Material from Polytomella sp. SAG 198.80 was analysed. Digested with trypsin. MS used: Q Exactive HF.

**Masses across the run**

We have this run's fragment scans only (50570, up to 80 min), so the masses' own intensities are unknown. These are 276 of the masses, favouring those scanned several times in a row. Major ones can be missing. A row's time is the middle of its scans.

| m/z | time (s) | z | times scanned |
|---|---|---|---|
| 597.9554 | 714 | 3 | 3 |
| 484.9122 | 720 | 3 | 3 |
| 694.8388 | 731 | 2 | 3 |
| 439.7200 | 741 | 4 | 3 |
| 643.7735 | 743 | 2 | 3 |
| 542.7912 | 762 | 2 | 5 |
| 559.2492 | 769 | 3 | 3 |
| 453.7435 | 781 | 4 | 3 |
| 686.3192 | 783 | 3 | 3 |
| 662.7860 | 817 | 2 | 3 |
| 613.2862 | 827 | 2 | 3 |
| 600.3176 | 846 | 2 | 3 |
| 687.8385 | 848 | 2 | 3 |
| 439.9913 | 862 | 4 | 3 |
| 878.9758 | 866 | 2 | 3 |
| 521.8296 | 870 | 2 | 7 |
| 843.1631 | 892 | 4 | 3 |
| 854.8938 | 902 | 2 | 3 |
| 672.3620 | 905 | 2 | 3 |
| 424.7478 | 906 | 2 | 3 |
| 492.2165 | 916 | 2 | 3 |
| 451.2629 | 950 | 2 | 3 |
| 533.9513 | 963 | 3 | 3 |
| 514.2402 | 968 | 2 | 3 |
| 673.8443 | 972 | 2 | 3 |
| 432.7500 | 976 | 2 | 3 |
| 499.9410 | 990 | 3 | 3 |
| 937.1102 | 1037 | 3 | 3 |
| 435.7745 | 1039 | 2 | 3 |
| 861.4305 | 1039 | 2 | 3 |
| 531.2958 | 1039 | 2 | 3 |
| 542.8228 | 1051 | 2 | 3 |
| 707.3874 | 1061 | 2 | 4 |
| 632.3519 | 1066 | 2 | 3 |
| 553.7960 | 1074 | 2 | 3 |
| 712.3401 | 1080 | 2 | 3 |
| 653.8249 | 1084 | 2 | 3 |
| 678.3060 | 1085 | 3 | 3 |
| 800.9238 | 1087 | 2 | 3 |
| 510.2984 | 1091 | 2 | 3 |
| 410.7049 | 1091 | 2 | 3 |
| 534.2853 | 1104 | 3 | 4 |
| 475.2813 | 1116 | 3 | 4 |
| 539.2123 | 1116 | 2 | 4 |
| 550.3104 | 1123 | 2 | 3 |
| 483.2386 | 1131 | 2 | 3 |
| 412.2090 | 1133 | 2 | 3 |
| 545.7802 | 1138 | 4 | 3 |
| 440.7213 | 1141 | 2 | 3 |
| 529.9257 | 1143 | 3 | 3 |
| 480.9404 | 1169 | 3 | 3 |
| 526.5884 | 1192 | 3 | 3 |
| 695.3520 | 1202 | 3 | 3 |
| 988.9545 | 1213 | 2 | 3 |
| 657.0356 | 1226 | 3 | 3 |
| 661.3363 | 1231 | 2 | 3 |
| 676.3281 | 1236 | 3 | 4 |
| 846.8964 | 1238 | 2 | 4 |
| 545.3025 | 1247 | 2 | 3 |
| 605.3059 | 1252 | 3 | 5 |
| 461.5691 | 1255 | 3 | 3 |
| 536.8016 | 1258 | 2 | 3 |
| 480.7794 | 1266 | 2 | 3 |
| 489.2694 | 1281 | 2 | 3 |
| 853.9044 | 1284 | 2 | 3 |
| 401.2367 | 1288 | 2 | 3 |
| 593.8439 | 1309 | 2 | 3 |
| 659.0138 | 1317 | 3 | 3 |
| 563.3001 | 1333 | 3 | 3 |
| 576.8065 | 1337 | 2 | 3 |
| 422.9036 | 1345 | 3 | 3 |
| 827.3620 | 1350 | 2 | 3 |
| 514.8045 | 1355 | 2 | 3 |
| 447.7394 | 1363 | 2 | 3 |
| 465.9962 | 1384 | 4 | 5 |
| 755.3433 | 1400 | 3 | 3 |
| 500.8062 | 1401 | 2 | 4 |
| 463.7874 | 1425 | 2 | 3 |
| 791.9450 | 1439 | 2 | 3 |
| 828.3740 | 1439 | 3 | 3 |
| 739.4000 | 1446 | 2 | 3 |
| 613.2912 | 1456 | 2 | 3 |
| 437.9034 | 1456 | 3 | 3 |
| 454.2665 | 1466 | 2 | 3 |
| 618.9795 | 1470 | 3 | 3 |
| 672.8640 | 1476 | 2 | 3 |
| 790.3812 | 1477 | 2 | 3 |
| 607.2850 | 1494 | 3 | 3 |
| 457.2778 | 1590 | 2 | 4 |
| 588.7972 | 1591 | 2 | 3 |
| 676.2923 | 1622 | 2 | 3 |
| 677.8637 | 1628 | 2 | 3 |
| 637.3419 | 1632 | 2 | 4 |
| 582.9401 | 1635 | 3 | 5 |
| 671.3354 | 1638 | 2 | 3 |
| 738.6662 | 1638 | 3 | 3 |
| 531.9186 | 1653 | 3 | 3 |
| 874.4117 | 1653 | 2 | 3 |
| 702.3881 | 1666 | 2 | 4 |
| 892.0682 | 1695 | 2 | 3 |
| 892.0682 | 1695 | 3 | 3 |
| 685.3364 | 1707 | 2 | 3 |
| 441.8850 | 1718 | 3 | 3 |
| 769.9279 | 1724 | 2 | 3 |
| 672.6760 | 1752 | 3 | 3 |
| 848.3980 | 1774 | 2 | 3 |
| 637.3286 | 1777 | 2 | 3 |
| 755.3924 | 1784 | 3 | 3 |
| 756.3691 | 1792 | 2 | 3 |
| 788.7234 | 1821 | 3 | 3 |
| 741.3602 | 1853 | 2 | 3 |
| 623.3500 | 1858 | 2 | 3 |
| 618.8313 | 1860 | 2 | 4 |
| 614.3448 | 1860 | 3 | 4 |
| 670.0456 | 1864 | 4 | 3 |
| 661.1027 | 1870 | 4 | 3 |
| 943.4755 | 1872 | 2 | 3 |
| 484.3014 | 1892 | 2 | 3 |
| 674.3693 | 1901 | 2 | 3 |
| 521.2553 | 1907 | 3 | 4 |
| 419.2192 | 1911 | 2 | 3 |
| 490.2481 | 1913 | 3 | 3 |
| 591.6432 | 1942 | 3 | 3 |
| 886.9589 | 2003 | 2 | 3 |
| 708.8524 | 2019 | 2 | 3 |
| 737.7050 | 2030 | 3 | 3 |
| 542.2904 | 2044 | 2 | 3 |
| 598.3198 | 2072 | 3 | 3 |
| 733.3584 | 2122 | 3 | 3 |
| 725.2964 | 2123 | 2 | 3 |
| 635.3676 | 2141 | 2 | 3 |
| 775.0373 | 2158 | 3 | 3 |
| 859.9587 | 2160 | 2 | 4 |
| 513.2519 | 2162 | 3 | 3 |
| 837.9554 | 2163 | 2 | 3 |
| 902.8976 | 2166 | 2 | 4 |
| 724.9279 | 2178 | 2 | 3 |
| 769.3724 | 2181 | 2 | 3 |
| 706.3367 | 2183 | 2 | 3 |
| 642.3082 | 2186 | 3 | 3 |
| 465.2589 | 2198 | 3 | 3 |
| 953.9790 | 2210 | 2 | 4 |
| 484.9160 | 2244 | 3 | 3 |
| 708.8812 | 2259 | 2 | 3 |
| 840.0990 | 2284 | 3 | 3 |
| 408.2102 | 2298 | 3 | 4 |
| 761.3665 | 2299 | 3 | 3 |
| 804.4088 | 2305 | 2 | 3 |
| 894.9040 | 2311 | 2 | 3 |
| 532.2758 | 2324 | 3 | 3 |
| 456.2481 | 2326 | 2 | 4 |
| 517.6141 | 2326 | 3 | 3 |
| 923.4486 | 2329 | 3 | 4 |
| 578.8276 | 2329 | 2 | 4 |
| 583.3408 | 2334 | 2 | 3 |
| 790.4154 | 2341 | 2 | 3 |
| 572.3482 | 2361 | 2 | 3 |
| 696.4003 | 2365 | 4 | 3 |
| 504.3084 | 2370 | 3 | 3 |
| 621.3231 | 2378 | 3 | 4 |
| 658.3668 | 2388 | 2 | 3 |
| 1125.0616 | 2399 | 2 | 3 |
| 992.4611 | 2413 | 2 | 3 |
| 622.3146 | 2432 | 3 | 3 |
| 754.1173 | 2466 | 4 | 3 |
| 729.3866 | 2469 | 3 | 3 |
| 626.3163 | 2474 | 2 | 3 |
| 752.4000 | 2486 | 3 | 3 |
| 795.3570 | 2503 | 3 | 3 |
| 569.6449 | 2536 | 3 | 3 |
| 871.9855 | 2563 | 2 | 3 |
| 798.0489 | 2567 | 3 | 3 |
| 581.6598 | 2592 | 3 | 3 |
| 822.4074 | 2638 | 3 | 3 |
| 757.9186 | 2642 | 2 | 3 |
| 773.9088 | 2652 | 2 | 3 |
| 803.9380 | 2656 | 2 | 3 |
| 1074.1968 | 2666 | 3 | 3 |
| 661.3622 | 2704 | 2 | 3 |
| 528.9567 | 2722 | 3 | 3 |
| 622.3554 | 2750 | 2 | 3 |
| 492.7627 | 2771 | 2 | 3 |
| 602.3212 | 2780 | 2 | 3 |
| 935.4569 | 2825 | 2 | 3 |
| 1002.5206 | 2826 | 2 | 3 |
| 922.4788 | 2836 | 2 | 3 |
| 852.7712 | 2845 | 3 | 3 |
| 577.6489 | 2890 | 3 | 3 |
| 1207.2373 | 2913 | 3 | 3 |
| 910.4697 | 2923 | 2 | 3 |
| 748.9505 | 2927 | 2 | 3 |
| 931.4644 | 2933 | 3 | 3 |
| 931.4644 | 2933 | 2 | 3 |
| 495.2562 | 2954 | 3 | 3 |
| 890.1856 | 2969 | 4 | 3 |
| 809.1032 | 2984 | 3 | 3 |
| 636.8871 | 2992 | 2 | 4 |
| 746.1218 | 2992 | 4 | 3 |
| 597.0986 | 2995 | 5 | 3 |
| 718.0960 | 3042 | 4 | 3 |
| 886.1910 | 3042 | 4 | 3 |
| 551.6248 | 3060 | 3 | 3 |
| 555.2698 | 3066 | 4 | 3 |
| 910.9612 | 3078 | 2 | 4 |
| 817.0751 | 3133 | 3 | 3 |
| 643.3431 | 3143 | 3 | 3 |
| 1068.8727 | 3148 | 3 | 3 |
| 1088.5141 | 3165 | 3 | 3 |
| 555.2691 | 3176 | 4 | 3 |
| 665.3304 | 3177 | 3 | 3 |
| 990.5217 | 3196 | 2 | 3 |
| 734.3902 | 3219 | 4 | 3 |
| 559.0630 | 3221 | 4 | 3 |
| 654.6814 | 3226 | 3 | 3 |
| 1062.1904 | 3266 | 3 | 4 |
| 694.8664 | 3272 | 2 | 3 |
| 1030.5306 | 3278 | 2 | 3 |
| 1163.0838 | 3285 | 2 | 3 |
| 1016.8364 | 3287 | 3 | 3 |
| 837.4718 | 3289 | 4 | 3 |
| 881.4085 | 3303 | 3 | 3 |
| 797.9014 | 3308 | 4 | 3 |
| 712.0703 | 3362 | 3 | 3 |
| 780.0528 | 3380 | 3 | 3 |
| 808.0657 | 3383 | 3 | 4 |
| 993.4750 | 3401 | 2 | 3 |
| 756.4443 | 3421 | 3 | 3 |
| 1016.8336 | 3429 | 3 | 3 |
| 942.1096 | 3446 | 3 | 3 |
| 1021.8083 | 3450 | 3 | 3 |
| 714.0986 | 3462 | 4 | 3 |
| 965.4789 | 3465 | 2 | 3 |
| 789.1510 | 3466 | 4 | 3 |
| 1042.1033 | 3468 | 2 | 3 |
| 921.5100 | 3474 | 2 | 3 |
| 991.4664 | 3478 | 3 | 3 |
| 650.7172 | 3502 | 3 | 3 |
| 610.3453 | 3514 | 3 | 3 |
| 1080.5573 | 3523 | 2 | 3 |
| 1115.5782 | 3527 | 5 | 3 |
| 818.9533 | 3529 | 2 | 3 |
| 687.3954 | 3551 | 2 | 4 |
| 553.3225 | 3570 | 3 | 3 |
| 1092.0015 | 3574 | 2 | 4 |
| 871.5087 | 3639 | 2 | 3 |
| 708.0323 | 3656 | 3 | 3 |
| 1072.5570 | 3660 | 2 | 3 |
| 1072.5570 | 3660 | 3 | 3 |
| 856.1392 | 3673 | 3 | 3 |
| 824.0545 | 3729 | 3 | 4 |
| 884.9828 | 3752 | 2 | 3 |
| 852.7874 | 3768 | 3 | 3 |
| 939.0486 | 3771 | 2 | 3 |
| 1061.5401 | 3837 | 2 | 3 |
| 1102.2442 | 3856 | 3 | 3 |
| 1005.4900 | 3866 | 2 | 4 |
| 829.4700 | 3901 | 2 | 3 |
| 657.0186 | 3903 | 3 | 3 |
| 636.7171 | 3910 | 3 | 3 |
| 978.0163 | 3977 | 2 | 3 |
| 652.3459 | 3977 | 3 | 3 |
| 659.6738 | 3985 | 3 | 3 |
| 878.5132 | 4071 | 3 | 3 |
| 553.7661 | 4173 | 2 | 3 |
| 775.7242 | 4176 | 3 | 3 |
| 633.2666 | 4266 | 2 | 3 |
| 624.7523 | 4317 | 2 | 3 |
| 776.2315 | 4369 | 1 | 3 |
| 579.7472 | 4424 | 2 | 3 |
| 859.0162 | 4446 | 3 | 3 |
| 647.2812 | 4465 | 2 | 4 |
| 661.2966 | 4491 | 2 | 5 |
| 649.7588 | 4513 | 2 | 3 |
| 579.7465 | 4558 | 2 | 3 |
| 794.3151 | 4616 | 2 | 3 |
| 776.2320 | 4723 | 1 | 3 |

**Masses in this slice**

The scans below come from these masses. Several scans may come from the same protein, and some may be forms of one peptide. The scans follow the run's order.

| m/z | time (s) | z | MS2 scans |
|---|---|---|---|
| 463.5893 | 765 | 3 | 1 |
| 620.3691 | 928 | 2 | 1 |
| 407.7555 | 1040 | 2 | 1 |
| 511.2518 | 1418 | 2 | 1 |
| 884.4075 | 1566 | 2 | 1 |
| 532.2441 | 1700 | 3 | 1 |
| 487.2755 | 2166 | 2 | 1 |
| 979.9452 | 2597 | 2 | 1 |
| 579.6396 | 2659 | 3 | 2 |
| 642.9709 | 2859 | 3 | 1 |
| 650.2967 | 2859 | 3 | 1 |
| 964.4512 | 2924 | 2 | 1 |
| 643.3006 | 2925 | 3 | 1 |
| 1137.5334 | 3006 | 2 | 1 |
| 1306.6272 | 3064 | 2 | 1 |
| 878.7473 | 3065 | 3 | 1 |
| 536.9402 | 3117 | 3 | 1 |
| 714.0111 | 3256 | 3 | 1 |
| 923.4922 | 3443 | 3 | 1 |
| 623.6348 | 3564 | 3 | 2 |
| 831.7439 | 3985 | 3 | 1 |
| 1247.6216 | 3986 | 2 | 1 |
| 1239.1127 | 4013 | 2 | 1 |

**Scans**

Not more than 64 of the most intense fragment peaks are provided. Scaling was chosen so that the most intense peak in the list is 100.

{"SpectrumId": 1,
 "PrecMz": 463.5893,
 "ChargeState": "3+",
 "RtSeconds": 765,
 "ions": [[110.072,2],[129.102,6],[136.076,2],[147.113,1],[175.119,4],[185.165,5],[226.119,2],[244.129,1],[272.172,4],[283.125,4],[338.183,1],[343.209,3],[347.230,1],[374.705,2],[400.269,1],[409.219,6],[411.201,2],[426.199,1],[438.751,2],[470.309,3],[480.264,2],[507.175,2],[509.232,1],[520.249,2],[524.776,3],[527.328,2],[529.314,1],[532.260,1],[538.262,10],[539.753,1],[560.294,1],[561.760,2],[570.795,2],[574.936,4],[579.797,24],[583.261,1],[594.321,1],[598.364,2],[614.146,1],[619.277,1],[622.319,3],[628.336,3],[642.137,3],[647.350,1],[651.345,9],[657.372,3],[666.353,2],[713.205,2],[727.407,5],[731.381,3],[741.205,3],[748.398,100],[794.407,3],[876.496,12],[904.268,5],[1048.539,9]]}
Call: VLQGDKPIEAYR (very strong, 99%)
Source protein: Ubiquitin-activating enzyme E1 C-terminal domain-containing protein (PPAR00522_LOCUS579, A0A7S0Y9F7, Polytomella parva)
Peaks accounted for: 136.076 immonium Y, 175.119 y(1), 185.165 a(2), 244.129 DK internal, 338.183 y(2), 374.705 y(6) 2+, 409.219 y(3), 438.751 y(7) 2+, 520.249 y(4)-H2O, 524.776 y(9) 2+, 538.262 y(4), 579.797 y(10)-H2O 2+, 651.345 y(5), 748.398 y(6), 876.496 y(7), 1048.539 y(9)

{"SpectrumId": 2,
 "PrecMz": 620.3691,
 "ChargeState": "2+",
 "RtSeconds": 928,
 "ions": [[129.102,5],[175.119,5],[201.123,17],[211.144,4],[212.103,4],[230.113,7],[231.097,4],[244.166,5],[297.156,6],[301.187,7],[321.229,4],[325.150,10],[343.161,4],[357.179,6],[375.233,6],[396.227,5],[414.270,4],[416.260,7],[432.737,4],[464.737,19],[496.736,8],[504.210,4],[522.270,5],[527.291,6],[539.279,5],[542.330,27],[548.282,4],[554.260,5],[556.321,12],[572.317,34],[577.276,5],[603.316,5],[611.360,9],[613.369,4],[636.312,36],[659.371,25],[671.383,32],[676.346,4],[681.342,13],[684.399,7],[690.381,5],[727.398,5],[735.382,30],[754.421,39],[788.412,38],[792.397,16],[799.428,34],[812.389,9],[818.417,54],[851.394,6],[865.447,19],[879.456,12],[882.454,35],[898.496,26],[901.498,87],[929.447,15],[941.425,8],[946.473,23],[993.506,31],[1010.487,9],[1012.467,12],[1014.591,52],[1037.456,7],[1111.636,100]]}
Call: KPLLESGTLGPK (very strong, 99%)
Source protein: Ubiquitin-activating enzyme E1 C-terminal domain-containing protein (PPAR00522_LOCUS579, A0A7S0Y9F7, Polytomella parva)
Peaks accounted for: 129.102 y(1)-H2O, 244.166 y(2), 301.187 y(3), 321.229 b(3)-H2O, 414.270 y(4), 556.321 y(11) 2+, 611.360 prec-H2O 2+, 659.371 y(7), 788.412 y(8), 901.498 y(9), 1014.591 y(10), 1111.636 y(11)

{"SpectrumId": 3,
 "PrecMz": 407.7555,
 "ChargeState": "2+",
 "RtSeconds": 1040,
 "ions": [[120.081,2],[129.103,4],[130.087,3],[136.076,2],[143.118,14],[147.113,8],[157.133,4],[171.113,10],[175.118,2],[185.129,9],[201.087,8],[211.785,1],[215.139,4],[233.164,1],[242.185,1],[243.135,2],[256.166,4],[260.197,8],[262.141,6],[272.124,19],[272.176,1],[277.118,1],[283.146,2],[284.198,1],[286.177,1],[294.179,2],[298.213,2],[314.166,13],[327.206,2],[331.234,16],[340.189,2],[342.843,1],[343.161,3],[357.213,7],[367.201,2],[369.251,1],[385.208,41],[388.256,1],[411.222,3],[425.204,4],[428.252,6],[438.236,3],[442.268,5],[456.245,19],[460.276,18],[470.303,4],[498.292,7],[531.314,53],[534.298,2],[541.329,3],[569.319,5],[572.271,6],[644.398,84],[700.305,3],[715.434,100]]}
Call: VALAEAIK (very strong, 99%)
Source protein: pyruvate decarboxylase (PPAR00522_LOCUS19080, A0A7S0VED7, Polytomella parva)
Peaks accounted for: 129.103 y(1)-H2O, 130.087 y(1)-NH3, 143.118 a(2), 147.113 y(1), 157.133 AL-CO internal, 171.113 b(2), 185.129 AL internal, 201.087 AE internal, 242.185 y(2)-H2O, 256.166 ALA internal, 260.197 y(2), 272.124 AEA internal, 284.198 b(3), 331.234 y(3), 385.208 ALAE internal, 442.268 y(4)-H2O, 460.276 y(4), 531.314 y(5), 644.398 y(6), 715.434 y(7)

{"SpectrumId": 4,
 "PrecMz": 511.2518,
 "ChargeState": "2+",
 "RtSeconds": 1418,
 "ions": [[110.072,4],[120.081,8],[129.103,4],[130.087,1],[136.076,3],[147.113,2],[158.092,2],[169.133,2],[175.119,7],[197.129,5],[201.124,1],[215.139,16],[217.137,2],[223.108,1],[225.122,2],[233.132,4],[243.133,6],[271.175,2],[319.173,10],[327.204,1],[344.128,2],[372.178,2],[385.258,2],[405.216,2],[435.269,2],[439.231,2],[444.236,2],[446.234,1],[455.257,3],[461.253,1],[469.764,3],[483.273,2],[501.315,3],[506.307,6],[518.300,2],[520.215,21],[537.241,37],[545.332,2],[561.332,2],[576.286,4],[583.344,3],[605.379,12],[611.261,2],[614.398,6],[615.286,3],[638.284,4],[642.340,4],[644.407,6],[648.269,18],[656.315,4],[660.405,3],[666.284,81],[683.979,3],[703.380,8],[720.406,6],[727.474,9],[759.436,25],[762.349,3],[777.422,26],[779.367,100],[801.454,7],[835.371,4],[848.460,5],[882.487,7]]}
Call: ELLEW[Dioxidation]GSR (strong, 90%)
Source protein: pyruvate decarboxylase (PPAR00522_LOCUS19080, A0A7S0VED7, Polytomella parva)
Peaks accounted for: 158.092 y(1)-NH3, 175.119 y(1), 215.139 a(2), 225.122 b(2)-H2O, 243.133 b(2), 319.173 y(3), 520.215 y(4)-NH3, 537.241 y(4), 648.269 y(5)-H2O, 666.284 y(5), 779.367 y(6)

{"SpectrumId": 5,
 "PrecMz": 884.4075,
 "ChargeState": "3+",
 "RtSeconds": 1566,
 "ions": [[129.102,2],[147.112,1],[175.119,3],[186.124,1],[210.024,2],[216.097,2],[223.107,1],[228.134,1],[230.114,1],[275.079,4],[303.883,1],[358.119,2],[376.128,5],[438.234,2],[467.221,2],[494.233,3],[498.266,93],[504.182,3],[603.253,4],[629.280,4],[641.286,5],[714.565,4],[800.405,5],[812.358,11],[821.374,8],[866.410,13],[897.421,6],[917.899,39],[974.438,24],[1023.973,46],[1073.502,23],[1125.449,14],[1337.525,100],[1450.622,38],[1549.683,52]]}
Call: C[Carbamidomethyl]NTQVVIPDMTENYGASRDPPER at M+2 (strong, 90%)
Source protein: Ubiquitin-activating enzyme E1 C-terminal domain-containing protein (PPAR00522_LOCUS579, A0A7S0Y9F7, Polytomella parva)
Peaks accounted for: 175.119 y(1), 216.097 NT internal, 228.134 QV internal, 230.114 TQ internal, 275.079 b(2), 358.119 b(3)-H2O, 376.128 b(3), 498.266 y(4), 504.182 b(4), 603.253 b(5), 917.899 y(16) 2+, 974.438 y(17) 2+, 1023.973 y(18) 2+, 1073.502 y(19) 2+

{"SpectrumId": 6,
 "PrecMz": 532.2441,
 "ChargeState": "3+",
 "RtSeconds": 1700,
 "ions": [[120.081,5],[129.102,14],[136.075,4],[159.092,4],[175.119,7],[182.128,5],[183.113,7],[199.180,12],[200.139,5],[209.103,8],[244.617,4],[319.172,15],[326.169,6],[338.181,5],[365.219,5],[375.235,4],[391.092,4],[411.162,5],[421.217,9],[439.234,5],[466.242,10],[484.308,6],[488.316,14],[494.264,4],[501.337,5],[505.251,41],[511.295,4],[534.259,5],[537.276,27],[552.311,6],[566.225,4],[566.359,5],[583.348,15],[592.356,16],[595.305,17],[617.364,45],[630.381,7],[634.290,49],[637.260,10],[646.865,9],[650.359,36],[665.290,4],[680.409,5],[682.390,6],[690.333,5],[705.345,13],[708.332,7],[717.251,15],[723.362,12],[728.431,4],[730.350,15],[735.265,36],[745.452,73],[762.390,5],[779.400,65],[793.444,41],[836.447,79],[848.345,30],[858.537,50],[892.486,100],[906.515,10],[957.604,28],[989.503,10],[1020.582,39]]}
Call: DDC[Carbamidomethyl]SKELLEWGSR (very strong, 99%)
Source protein: pyruvate decarboxylase (PPAR00522_LOCUS19080, A0A7S0VED7, Polytomella parva)
Peaks accounted for: 159.092 immonium W, 175.119 y(1), 244.617 y(4)-NH3 2+, 319.172 y(3), 391.092 b(3), 505.251 y(4), 634.290 y(5), 717.251 b(6)-H2O, 730.350 y(6)-NH3, 735.265 b(6), 848.345 b(7), 989.503 y(8)

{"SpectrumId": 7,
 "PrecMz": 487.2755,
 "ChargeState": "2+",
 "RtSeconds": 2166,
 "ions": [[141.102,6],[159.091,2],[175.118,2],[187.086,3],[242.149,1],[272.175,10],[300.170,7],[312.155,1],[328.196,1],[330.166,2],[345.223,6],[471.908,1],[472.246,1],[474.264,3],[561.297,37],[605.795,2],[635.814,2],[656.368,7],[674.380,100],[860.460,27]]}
Call: LWLSEIGR (very strong, 99%)
Source protein: Uncharacterized protein (PPAR00522_LOCUS4648, A0A7S0UPC8, Polytomella parva)
Peaks accounted for: 159.091 immonium W, 175.118 y(1), 272.175 a(2), 300.170 b(2), 312.155 LSE-H2O internal, 328.196 y(3)-NH3, 330.166 LSE internal, 345.223 y(3), 474.264 y(4), 561.297 y(5), 656.368 y(6)-H2O, 674.380 y(6), 860.460 y(7)

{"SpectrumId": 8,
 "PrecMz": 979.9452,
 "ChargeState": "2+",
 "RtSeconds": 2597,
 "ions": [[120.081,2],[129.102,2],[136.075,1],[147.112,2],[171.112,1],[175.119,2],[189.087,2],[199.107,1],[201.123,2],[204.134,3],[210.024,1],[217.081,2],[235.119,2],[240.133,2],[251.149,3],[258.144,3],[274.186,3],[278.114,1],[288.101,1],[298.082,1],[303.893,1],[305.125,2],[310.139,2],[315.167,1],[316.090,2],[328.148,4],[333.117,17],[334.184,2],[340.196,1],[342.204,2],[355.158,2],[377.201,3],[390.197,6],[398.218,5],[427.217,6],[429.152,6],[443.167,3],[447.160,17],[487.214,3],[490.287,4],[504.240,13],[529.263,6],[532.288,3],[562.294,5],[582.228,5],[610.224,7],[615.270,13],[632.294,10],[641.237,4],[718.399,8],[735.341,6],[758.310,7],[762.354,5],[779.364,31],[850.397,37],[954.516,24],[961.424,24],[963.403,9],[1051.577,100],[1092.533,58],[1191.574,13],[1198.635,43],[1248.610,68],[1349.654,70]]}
Call: NW[Dioxidation]NYTGVIEAFQNGEGK (strong, 90%)
Source protein: pyruvate decarboxylase (PPAR00522_LOCUS19080, A0A7S0VED7, Polytomella parva)
Peaks accounted for: 120.081 immonium F, 129.102 y(1)-H2O, 136.075 immonium Y, 147.112 y(1), 204.134 y(2), 240.133 TGV-H2O internal, 258.144 TGV internal, 278.114 NY internal, 305.125 a(2), 315.167 y(3)-H2O, 316.090 b(2)-NH3, 333.117 b(2), 390.197 y(4), 429.152 b(3)-H2O, 447.160 b(3), 487.214 y(5)-NH3, 504.240 y(5), 582.228 a(4), 610.224 b(4), 615.270 y(6)-NH3, 632.294 y(6), 779.364 y(7), 850.397 y(8), 961.424 y(9)-H2O, 963.403 b(8)-NH3, 1092.533 y(10), 1191.574 y(11), 1248.610 y(12), 1349.654 y(13)

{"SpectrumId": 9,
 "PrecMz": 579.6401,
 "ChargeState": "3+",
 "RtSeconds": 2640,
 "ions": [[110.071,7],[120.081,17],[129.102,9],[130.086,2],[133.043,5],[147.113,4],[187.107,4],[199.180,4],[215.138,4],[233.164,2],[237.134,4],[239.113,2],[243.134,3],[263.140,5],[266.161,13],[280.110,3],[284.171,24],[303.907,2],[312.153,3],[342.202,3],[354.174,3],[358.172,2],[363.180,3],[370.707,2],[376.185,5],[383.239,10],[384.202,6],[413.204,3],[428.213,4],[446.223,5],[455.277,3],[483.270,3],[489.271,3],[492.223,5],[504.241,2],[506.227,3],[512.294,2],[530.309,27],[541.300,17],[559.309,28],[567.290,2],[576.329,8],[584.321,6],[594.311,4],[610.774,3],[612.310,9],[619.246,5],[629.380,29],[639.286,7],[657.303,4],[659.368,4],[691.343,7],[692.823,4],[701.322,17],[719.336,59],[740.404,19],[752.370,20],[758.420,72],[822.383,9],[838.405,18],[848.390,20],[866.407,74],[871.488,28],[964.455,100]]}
Call: KTDTLC[Carbamidomethyl]FIEVFVHK (very strong, 99%)
Source protein: pyruvate decarboxylase (PPAR00522_LOCUS19080, A0A7S0VED7, Polytomella parva)
Peaks accounted for: 110.071 immonium H, 120.081 immonium F, 129.102 y(1)-H2O, 130.086 y(1)-NH3, 133.043 immonium C(cam), 147.113 y(1), 215.138 TL internal, 237.134 VH internal, 243.134 IE internal, 266.161 y(2)-H2O, 284.171 y(2), 342.202 IEV internal, 370.707 y(6)-H2O 2+, 376.185 EVF internal, 383.239 y(3), 384.202 FVH internal, 428.213 b(4)-H2O, 446.223 b(4), 483.270 VFVH internal, 489.271 FIEV internal, 512.294 y(4)-H2O, 530.309 y(4), 541.300 b(5)-H2O, 559.309 b(5), 629.380 y(5), 691.343 a(6), 701.322 b(6)-H2O, 719.336 b(6), 740.404 y(6)-H2O, 758.420 y(6), 848.390 b(7)-H2O, 866.407 b(7)
Likely co-fragmented peptide: ESIMALKPDLFEGMR (3+), giving 363.180 y(3), 492.223 y(4), 752.370 y(6), 964.455 y(8)

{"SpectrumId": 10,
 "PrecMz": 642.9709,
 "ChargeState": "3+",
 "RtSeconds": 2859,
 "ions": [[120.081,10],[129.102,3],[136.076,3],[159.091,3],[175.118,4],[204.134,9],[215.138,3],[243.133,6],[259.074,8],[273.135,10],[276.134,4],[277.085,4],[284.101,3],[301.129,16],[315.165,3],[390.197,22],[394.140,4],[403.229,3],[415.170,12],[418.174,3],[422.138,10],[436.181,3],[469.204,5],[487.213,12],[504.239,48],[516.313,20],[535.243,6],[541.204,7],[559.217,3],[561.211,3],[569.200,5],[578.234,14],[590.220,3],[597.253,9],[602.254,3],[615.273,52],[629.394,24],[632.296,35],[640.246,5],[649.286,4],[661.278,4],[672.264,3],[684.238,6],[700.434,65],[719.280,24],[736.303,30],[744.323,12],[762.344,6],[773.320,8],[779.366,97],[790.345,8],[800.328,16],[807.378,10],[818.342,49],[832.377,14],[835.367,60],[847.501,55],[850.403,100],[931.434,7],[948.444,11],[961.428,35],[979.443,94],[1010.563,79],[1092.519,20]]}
Against scan 8, this peptide measures about 31.98 Da lighter. The peaks in common include scan 8's y(2), y(4), y(5), y(6), y(7), y(8) and y(10). Shifted by that mass: scan 8's b(2) to 301.129, b(3) to 415.170, b(4) to 578.234.
Call: NWNYTGVIEAFQNGEGK (very strong, 99%)
Source protein: pyruvate decarboxylase (PPAR00522_LOCUS19080, A0A7S0VED7, Polytomella parva)
Peaks accounted for: 120.081 immonium F, 129.102 y(1)-H2O, 136.076 immonium Y, 159.091 immonium W, 204.134 y(2), 215.138 IE-CO internal, 243.133 IE internal, 273.135 a(2), 276.134 FQ internal, 284.101 b(2)-NH3, 301.129 b(2), 315.165 y(3)-H2O, 390.197 y(4), 415.170 b(3), 436.181 NYTG internal, 487.213 y(5)-NH3, 504.239 y(5), 561.211 b(4)-NH3, 578.234 b(4), 615.273 y(6)-NH3, 632.296 y(6), 661.278 b(5)-H2O, 719.280 b(6)-NH3, 736.303 b(6), 762.344 y(7)-NH3, 779.366 y(7), 807.378 a(7), 818.342 b(7)-NH3, 835.367 b(7), 850.403 y(8), 931.434 b(8)-NH3, 948.444 b(8), 961.428 y(9)-H2O, 979.443 y(9), 1092.519 y(10)

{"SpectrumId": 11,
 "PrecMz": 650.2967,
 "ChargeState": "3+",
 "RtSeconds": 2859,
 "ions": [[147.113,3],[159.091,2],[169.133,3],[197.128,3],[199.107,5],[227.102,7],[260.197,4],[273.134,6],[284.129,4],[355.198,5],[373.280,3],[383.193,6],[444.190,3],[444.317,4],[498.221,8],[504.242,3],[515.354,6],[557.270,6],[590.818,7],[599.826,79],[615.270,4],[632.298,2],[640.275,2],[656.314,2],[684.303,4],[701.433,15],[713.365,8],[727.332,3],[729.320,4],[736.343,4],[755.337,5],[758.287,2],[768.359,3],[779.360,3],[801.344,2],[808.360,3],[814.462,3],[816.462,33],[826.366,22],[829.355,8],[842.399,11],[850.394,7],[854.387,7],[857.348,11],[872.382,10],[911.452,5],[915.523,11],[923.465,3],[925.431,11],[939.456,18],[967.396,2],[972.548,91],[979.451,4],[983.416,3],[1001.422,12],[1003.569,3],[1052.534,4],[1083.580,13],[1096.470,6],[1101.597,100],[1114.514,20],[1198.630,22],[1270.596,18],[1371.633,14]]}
Call: NWNYTGVIEAFQNGEGK with a sodium ion in place of a proton (+21.982 Da); the site is not settled (weak, 40%)
Source protein: pyruvate decarboxylase (PPAR00522_LOCUS19080, A0A7S0VED7, Polytomella parva), if the peptide is right
Peaks accounted for: 147.113 y(1), 159.091 immonium W, 273.134 a(2), 504.242 y(5), 615.270 y(6)-NH3, 632.298 y(6), 779.360 y(7), 850.394 y(8), 983.416 y(9)-H2O, 1001.422 y(9), 1114.514 y(10), 1270.596 y(12), 1371.633 y(13)

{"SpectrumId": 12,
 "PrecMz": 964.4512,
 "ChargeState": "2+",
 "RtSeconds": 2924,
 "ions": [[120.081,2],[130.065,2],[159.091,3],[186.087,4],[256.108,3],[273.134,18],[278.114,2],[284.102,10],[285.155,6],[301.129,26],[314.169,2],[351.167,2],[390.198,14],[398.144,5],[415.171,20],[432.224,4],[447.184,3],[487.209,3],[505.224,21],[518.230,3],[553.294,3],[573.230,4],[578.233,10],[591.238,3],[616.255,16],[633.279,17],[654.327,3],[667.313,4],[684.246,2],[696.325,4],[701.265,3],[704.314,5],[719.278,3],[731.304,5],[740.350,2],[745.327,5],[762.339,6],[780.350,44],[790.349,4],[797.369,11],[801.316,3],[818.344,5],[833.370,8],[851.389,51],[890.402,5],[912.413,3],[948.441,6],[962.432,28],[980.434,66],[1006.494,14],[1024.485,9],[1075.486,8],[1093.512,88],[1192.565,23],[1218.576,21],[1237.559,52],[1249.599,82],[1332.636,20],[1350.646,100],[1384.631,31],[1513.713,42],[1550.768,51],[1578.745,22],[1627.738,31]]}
Against scan 10, the neutral mass is about 1.00 Da heavier. Recurring here: that scan's b(2), b(3), b(4), b(8) and y(4). Shifted by that mass: scan 10's y(5) to 505.224, y(6) to 633.279, y(7) to 780.350, y(8) to 851.389, y(9) to 980.434.
Call: NWNYTGVIEAFQN[Deamidated]GEGK (very strong, 99%)
Source protein: pyruvate decarboxylase (PPAR00522_LOCUS19080, A0A7S0VED7, Polytomella parva)
Peaks accounted for: 120.081 immonium F, 159.091 immonium W, 273.134 a(2), 278.114 NY internal, 284.102 b(2)-NH3, 301.129 b(2), 314.169 IEA internal, 390.198 y(4), 398.144 b(3)-NH3, 415.171 b(3), 487.209 y(5)-H2O, 505.224 y(5), 578.233 b(4), 616.255 y(6)-NH3, 633.279 y(6), 667.313 y(13)-NH3 2+, 719.278 b(6)-NH3, 762.339 y(7)-H2O, 780.350 y(7), 818.344 b(7)-NH3, 833.370 y(8)-H2O, 851.389 y(8), 948.441 b(8), 962.432 y(9)-H2O, 980.434 y(9), 1093.512 y(10), 1192.565 y(11), 1249.599 y(12), 1332.636 y(13)-H2O, 1350.646 y(13), 1513.713 y(14), 1627.738 y(15)

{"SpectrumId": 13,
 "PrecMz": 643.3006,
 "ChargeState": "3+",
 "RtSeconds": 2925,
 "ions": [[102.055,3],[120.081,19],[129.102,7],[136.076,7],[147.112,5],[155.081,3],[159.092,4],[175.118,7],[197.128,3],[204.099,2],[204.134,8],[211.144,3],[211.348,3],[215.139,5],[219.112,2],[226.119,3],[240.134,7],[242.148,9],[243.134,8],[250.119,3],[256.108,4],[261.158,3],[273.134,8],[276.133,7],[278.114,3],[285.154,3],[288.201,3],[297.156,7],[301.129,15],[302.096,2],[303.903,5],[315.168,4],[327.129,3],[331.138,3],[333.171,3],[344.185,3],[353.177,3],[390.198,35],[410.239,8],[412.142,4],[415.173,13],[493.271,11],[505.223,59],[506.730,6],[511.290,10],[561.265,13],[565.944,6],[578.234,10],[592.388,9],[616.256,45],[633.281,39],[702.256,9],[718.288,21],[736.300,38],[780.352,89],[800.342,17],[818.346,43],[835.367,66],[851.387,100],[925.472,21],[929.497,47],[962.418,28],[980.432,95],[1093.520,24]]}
Same neutral mass as scan 12, at another charge and at about the same time. Shared peaks include that scan's b(4), y(4), y(5), y(6), y(7), y(8), y(9) and y(10).
Call: NWNYTGVIEAFQN[Deamidated]GEGK (very strong, 99%)
Source protein: pyruvate decarboxylase (PPAR00522_LOCUS19080, A0A7S0VED7, Polytomella parva)
Peaks accounted for: 102.055 immonium E, 120.081 immonium F, 129.102 y(1)-H2O, 136.076 immonium Y, 147.112 y(1), 159.092 immonium W, 204.134 y(2), 215.139 IE-CO internal, 219.112 AF internal, 243.134 IE internal, 250.119 NY-CO internal, 273.134 a(2), 276.133 FQ internal, 278.114 NY internal, 301.129 b(2), 302.096 N[Deamidated]GE internal, 315.168 y(3)-H2O, 333.171 y(3), 390.198 y(4), 415.173 b(3), 505.223 y(5), 578.234 b(4), 616.256 y(6)-NH3, 633.281 y(6), 718.288 b(6)-H2O, 736.300 b(6), 780.352 y(7), 818.346 b(7)-NH3, 835.367 b(7), 851.387 y(8), 962.418 y(9)-H2O, 980.432 y(9), 1093.520 y(10)

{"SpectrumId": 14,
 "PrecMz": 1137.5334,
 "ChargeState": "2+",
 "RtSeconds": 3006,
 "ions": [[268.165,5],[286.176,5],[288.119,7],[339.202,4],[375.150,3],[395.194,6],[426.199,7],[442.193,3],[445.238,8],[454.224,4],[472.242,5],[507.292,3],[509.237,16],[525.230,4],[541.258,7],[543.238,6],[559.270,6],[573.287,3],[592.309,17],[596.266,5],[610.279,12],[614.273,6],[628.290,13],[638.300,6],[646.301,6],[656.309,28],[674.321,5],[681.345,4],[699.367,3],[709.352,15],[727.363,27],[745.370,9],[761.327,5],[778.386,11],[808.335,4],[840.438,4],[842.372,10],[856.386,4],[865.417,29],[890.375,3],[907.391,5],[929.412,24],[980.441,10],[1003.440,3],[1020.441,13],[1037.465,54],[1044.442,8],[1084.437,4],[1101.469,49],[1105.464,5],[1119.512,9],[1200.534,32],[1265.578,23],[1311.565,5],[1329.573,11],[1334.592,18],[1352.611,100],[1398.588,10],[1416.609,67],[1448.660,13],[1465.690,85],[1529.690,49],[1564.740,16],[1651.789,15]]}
Call: ALTADSSVISEVGDSWFNTM[Oxidation]K (very strong, 99%)
Source protein: pyruvate decarboxylase (PPAR00522_LOCUS19080, A0A7S0VED7, Polytomella parva)
Peaks accounted for: 268.165 b(3)-H2O, 286.176 b(3), 288.119 TAD internal, 339.202 b(4)-H2O, 375.150 TADS internal, 395.194 y(3), 445.238 y(4)-CH4SO, 454.224 b(5)-H2O, 472.242 b(5), 509.237 y(4), 541.258 b(6)-H2O, 559.270 b(6), 592.309 y(5)-CH4SO, 628.290 b(7)-H2O, 638.300 y(5)-H2O, 646.301 b(7), 656.309 y(5), 727.363 b(8)-H2O, 745.370 b(8), 778.386 y(6)-CH4SO, 840.438 b(9)-H2O, 865.417 y(7)-CH4SO, 929.412 y(7), 980.441 y(8)-CH4SO, 1037.465 y(9)-CH4SO, 1044.442 y(8), 1084.437 y(9)-NH3, 1101.469 y(9), 1200.534 y(10), 1265.578 y(11)-CH4SO, 1311.565 y(11)-H2O, 1329.573 y(11), 1352.611 y(12)-CH4SO, 1398.588 y(12)-H2O, 1416.609 y(12), 1465.690 y(13)-CH4SO, 1529.690 y(13), 1651.789 y(15)-CH4SO

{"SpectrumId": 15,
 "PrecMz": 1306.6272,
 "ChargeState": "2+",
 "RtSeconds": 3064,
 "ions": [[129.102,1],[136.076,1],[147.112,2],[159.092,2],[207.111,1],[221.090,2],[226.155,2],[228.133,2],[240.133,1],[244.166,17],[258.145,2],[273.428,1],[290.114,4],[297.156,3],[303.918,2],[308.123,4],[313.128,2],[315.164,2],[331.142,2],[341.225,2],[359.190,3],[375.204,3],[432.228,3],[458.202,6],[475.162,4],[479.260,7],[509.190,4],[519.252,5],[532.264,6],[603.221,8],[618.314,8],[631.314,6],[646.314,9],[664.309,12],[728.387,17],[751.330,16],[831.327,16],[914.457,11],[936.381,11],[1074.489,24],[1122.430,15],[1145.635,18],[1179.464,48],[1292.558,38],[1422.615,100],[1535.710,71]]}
Call: YGSIGWSVGAVLGYQC[Carbamidomethyl]ADQQLDPK (very strong, 99%)
Source protein: pyruvate decarboxylase (PPAR00522_LOCUS19080, A0A7S0VED7, Polytomella parva)
Peaks accounted for: 129.102 y(1)-H2O, 136.076 immonium Y, 147.112 y(1), 159.092 immonium W, 221.090 b(2), 226.155 y(2)-H2O, 228.133 VGA internal, 240.133 GSI-H2O internal, 244.166 y(2), 258.145 GSI internal, 290.114 b(3)-H2O, 308.123 b(3), 313.128 GWS-H2O internal, 315.164 GSIG internal, 331.142 GWS internal, 359.190 y(3), 475.162 QC[Carbamidomethyl]AD internal, 664.309 b(6), 728.387 y(6), 751.330 b(7), 914.457 y(8), 1074.489 y(9), 1422.615 y(12), 1535.710 y(13)

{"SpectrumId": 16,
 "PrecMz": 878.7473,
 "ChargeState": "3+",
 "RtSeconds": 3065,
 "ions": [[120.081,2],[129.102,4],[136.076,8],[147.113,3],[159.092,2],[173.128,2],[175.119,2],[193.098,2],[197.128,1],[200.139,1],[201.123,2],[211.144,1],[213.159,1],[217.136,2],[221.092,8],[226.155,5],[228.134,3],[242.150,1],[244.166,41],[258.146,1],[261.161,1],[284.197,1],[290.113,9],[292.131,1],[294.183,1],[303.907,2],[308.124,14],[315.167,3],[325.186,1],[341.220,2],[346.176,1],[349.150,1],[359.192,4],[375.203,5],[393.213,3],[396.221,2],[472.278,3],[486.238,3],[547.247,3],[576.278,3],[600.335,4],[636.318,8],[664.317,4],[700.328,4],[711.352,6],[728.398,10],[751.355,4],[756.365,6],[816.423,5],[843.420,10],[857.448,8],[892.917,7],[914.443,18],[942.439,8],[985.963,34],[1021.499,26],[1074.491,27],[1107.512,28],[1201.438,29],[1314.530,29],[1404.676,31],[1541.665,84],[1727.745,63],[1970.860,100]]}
Call: none found

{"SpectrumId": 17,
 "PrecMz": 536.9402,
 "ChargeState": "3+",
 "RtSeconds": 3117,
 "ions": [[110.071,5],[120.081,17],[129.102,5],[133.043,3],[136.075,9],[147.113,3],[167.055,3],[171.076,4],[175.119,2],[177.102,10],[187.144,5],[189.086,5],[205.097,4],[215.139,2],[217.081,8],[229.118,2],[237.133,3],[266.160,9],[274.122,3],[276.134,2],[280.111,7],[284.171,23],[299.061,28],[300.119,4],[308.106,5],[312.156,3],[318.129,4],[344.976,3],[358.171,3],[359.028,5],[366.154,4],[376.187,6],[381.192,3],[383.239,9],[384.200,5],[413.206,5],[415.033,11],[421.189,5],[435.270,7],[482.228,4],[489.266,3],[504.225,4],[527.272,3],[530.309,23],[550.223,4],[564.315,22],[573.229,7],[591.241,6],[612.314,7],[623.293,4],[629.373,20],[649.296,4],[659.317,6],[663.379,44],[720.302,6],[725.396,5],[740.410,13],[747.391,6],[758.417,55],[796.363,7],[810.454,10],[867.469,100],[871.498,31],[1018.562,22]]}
Relative to scan 9, this peptide measures about 128.10 Da lighter. Shared peaks include that scan's y(1), y(2), y(3), y(4), y(5) and y(6). Shifted by that mass: that scan's b(4) to 318.129 (b(3) here), b(6) to 591.241 (b(5) here).
Call: TDTLC[Carbamidomethyl]FIEVFVHK (very strong, 99%)
Source protein: pyruvate decarboxylase (PPAR00522_LOCUS19080, A0A7S0VED7, Polytomella parva)
Peaks accounted for: 110.071 immonium H, 120.081 immonium F, 129.102 y(1)-H2O, 133.043 immonium C(cam), 147.113 y(1), 187.144 TL-CO internal, 189.086 a(2), 215.139 TL internal, 217.081 b(2), 229.118 EV internal, 237.133 VH internal, 266.160 y(2)-H2O, 274.122 LC[Carbamidomethyl] internal, 280.111 C[Carbamidomethyl]F-CO internal, 284.171 y(2), 300.119 b(3)-H2O, 308.106 C[Carbamidomethyl]F internal, 318.129 b(3), 376.187 EVF internal, 383.239 y(3), 384.200 FVH internal, 413.206 b(4)-H2O, 421.189 LC[Carbamidomethyl]F internal, 489.266 FIEV internal, 530.309 y(4), 573.229 b(5)-H2O, 591.241 b(5), 629.373 y(5), 720.302 b(6)-H2O, 740.410 y(6)-H2O, 758.417 y(6), 871.498 y(7), 1018.562 y(8)

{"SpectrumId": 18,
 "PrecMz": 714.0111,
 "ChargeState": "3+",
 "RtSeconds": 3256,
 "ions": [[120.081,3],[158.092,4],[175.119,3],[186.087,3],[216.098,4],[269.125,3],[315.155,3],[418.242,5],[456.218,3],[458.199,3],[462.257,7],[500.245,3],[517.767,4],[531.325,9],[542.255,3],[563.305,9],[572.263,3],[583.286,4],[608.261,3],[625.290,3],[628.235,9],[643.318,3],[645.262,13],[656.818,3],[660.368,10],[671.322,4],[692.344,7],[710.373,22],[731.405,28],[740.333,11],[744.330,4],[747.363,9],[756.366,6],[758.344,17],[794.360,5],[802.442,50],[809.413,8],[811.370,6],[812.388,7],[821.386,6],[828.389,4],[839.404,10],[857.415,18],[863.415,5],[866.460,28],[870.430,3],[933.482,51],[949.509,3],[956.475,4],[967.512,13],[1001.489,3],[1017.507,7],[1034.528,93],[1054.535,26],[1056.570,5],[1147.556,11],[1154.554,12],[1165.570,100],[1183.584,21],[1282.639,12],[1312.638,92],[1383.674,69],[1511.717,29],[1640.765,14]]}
Call: NATNVEQAFMTMAAEIKDR (very strong, 99%)
Source protein: Uncharacterized protein (PPAR00522_LOCUS4648, A0A7S0UPC8, Polytomella parva)
Peaks accounted for: 120.081 immonium F, 158.092 a(2), 175.119 y(1), 186.087 b(2), 216.098 TN internal, 269.125 b(3)-H2O, 418.242 y(3), 500.245 b(5), 517.767 y(9) 2+, 531.325 y(4), 583.286 y(10) 2+, 656.818 y(11) 2+, 660.368 y(5), 692.344 y(12) 2+, 731.405 y(6), 747.363 y(13)-H2O 2+, 756.366 y(13) 2+, 802.442 y(7), 828.389 b(8), 870.430 y(15) 2+, 933.482 y(8), 1017.507 y(9)-NH3, 1034.528 y(9), 1147.556 y(10)-H2O, 1165.570 y(10), 1312.638 y(11), 1383.674 y(12), 1640.765 y(14)

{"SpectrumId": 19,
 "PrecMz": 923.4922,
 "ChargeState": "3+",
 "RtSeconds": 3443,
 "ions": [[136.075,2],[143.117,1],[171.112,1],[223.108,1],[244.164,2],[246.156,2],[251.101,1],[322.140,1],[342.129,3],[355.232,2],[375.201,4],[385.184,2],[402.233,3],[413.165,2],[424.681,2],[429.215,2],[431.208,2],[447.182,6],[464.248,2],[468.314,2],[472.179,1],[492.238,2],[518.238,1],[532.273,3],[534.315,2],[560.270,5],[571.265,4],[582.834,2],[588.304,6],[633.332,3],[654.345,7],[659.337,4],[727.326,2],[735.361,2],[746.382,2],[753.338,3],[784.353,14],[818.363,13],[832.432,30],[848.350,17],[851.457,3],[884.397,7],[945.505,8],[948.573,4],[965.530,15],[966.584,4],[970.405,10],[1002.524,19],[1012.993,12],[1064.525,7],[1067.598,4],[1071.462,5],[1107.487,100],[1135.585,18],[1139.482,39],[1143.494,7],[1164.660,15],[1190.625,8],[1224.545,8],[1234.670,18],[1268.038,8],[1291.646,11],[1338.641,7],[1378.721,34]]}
Call: ILQLIHTFPEDAVTSTGLPFWSAPK (very strong, 99%)
Source protein: Ubiquitin-activating enzyme E1 C-terminal domain-containing protein (PPAR00522_LOCUS579, A0A7S0Y9F7, Polytomella parva)
Peaks accounted for: 244.164 y(2), 342.129 PED internal, 355.232 b(3), 402.233 y(4), 413.165 PEDA internal, 464.248 y(8)-H2O 2+, 468.314 b(4), 518.238 PFWS internal, 588.304 y(5), 654.345 b(11) 2+, 735.361 y(6), 832.432 y(7), 945.505 y(8), 948.573 b(8)-H2O, 966.584 b(8), 1002.524 y(9), 1190.625 y(11), 1291.646 y(12), 1378.721 b(12)

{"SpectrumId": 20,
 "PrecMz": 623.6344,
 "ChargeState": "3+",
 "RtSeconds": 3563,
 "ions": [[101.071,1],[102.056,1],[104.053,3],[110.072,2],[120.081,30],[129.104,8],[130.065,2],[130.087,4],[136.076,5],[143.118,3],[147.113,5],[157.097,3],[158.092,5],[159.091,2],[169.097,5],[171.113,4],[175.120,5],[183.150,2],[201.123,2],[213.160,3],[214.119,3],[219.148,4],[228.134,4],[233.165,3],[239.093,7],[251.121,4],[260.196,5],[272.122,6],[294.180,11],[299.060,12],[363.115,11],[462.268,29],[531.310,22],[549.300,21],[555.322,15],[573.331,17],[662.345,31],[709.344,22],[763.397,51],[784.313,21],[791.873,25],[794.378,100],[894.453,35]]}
Relative to scan 18, this peptide measures about 271.13 Da lighter. Shifted by that mass: that scan's y(3) to 147.113 (y(1) here), y(4) to 260.196 (y(2) here), y(7) to 531.310 (y(5) here), y(8) to 662.345 (y(6) here), y(9) to 763.397 (y(7) here).
Call: NATNVEQAFMTMAAEIK (strong, 90%)
Source protein: Uncharacterized protein (PPAR00522_LOCUS4648, A0A7S0UPC8, Polytomella parva)
Peaks accounted for: 101.071 immonium Q, 102.056 immonium E, 104.053 immonium M, 120.081 immonium F, 130.087 y(1)-NH3, 147.113 y(1), 158.092 a(2), 260.196 y(2), 272.122 AAE internal, 531.310 y(5), 662.345 y(6), 763.397 y(7), 791.873 y(14) 2+, 894.453 y(8)

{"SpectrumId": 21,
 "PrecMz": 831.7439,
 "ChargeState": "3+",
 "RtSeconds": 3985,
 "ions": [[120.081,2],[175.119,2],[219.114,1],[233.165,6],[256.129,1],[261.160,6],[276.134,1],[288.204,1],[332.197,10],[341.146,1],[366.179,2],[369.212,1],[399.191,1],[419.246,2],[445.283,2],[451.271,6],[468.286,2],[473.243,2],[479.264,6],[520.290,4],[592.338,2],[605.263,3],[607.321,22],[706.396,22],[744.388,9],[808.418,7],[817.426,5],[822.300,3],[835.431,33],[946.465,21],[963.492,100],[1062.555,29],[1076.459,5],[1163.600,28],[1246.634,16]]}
Call: LFAFIGDGSFQM[Oxidation]TVQEVSTMLR (very strong, 99%)
Source protein: pyruvate decarboxylase (PPAR00522_LOCUS19080, A0A7S0VED7, Polytomella parva)
Peaks accounted for: 120.081 immonium F, 175.119 y(1), 219.114 FA internal, 233.165 a(2), 261.160 b(2), 276.134 FQ internal, 288.204 y(2), 332.197 b(3), 366.179 FAF internal, 419.246 y(3), 451.271 a(4), 473.243 y(8)-H2O 2+, 479.264 b(4), 520.290 y(4), 592.338 b(5), 607.321 y(5), 706.396 y(6), 817.426 y(7)-H2O, 835.431 y(7), 946.465 y(8)-NH3, 963.492 y(8), 1062.555 y(9), 1163.600 y(10)

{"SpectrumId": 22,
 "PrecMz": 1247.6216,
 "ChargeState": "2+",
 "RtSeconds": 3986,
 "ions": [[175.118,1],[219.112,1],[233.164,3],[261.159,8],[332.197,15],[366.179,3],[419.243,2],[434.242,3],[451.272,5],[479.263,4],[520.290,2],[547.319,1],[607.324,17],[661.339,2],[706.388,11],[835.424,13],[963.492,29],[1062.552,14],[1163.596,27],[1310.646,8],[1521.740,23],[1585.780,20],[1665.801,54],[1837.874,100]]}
Call: LFAFIGDGSFQM[Oxidation]TVQEVSTMLR at M+1 (strong, 90%)
Source protein: pyruvate decarboxylase (PPAR00522_LOCUS19080, A0A7S0VED7, Polytomella parva)
Peaks accounted for: 175.118 y(1), 219.112 FA internal, 233.164 a(2), 261.159 b(2), 332.197 b(3), 366.179 FAF internal, 419.243 y(3), 451.272 a(4), 479.263 b(4), 520.290 y(4), 607.324 y(5), 706.388 y(6), 835.424 y(7), 963.492 y(8), 1062.552 y(9), 1163.596 y(10), 1310.646 y(11), 1585.780 y(13), 1837.874 y(17)-CH4SO

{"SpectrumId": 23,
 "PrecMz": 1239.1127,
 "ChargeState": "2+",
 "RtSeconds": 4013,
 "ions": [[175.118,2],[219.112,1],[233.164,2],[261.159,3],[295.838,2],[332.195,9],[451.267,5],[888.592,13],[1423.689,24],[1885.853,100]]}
Relative to scan 21, this peptide measures about 16.00 Da lighter. Shared peaks include that scan's b(2), b(3) and y(1).
Call: LFAFIGDGSFQMTVQEVSTMLR (weak, 60%)
Source protein: pyruvate decarboxylase (PPAR00522_LOCUS19080, A0A7S0VED7, Polytomella parva), if the peptide is right
Peaks accounted for: 175.118 y(1), 219.112 FA internal, 233.164 a(2), 261.159 b(2), 332.195 b(3), 1885.853 y(17)

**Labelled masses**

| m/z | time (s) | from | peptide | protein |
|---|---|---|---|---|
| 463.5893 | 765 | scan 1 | VLQGDKPIEAYR | Ubiquitin-activating enzyme E1 C-terminal domain-containing protein (A0A7S0Y9F7) |
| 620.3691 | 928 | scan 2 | KPLLESGTLGPK | Ubiquitin-activating enzyme E1 C-terminal domain-containing protein (A0A7S0Y9F7) |
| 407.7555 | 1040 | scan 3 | VALAEAIK | pyruvate decarboxylase (A0A7S0VED7) |
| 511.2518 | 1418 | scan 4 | ELLEW[Dioxidation]GSR | pyruvate decarboxylase (A0A7S0VED7) |
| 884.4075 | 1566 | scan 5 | C[Carbamidomethyl]NTQVVIPDMTENYGASRDPPER at M+2 | Ubiquitin-activating enzyme E1 C-terminal domain-containing protein (A0A7S0Y9F7) |
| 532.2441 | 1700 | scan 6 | DDC[Carbamidomethyl]SKELLEWGSR | pyruvate decarboxylase (A0A7S0VED7) |
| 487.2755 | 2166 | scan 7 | LWLSEIGR | Uncharacterized protein (A0A7S0UPC8) |
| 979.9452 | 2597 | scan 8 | NW[Dioxidation]NYTGVIEAFQNGEGK | pyruvate decarboxylase (A0A7S0VED7) |
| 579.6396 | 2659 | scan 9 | KTDTLC[Carbamidomethyl]FIEVFVHK | pyruvate decarboxylase (A0A7S0VED7) |
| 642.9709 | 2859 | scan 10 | NWNYTGVIEAFQNGEGK | pyruvate decarboxylase (A0A7S0VED7) |
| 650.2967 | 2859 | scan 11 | NWNYTGVIEAFQNGEGK with a sodium ion in place of a proton (+21.982 Da); the site is not settled (only a guess) | pyruvate decarboxylase (A0A7S0VED7), if the peptide is right |
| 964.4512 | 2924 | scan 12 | NWNYTGVIEAFQN[Deamidated]GEGK | pyruvate decarboxylase (A0A7S0VED7) |
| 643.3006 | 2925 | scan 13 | NWNYTGVIEAFQN[Deamidated]GEGK | pyruvate decarboxylase (A0A7S0VED7) |
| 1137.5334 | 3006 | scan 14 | ALTADSSVISEVGDSWFNTM[Oxidation]K | pyruvate decarboxylase (A0A7S0VED7) |
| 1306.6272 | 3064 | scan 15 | YGSIGWSVGAVLGYQC[Carbamidomethyl]ADQQLDPK | pyruvate decarboxylase (A0A7S0VED7) |
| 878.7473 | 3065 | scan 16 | unlabelled | - |
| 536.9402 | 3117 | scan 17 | TDTLC[Carbamidomethyl]FIEVFVHK | pyruvate decarboxylase (A0A7S0VED7) |
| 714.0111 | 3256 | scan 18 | NATNVEQAFMTMAAEIKDR | Uncharacterized protein (A0A7S0UPC8) |
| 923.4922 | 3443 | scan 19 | ILQLIHTFPEDAVTSTGLPFWSAPK | Ubiquitin-activating enzyme E1 C-terminal domain-containing protein (A0A7S0Y9F7) |
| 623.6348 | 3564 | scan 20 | NATNVEQAFMTMAAEIK | Uncharacterized protein (A0A7S0UPC8) |
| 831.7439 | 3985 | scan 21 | LFAFIGDGSFQM[Oxidation]TVQEVSTMLR | pyruvate decarboxylase (A0A7S0VED7) |
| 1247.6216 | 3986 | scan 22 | LFAFIGDGSFQM[Oxidation]TVQEVSTMLR at M+1 | pyruvate decarboxylase (A0A7S0VED7) |
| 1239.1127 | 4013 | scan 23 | LFAFIGDGSFQMTVQEVSTMLR (uncertain) | pyruvate decarboxylase (A0A7S0VED7), if the peptide is right |

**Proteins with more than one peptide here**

- Scans 1, 2, 5 and 19: 4 peptides of Ubiquitin-activating enzyme E1 C-terminal domain-containing protein (PPAR00522_LOCUS579, A0A7S0Y9F7, Polytomella parva). These scans cover residues 95-129, 225-249 and 429-440 of its 569 residues.
- Scans 3, 4, 6, 8, 9, 10, 12, 13, 14, 15, 17, 21 and 22: 9 peptides of pyruvate decarboxylase (PPAR00522_LOCUS19080, A0A7S0VED7, Polytomella parva). These scans cover residues 381-401, 416-439, 442-463, 494-510 and 524-558 of its 570 residues. Scans 11 and 23 may belong here too.
- Scans 7, 18 and 20: 3 peptides of Uncharacterized protein (PPAR00522_LOCUS4648, A0A7S0UPC8, Polytomella parva). These scans cover residues 101-108 and 154-172 of its 204 residues.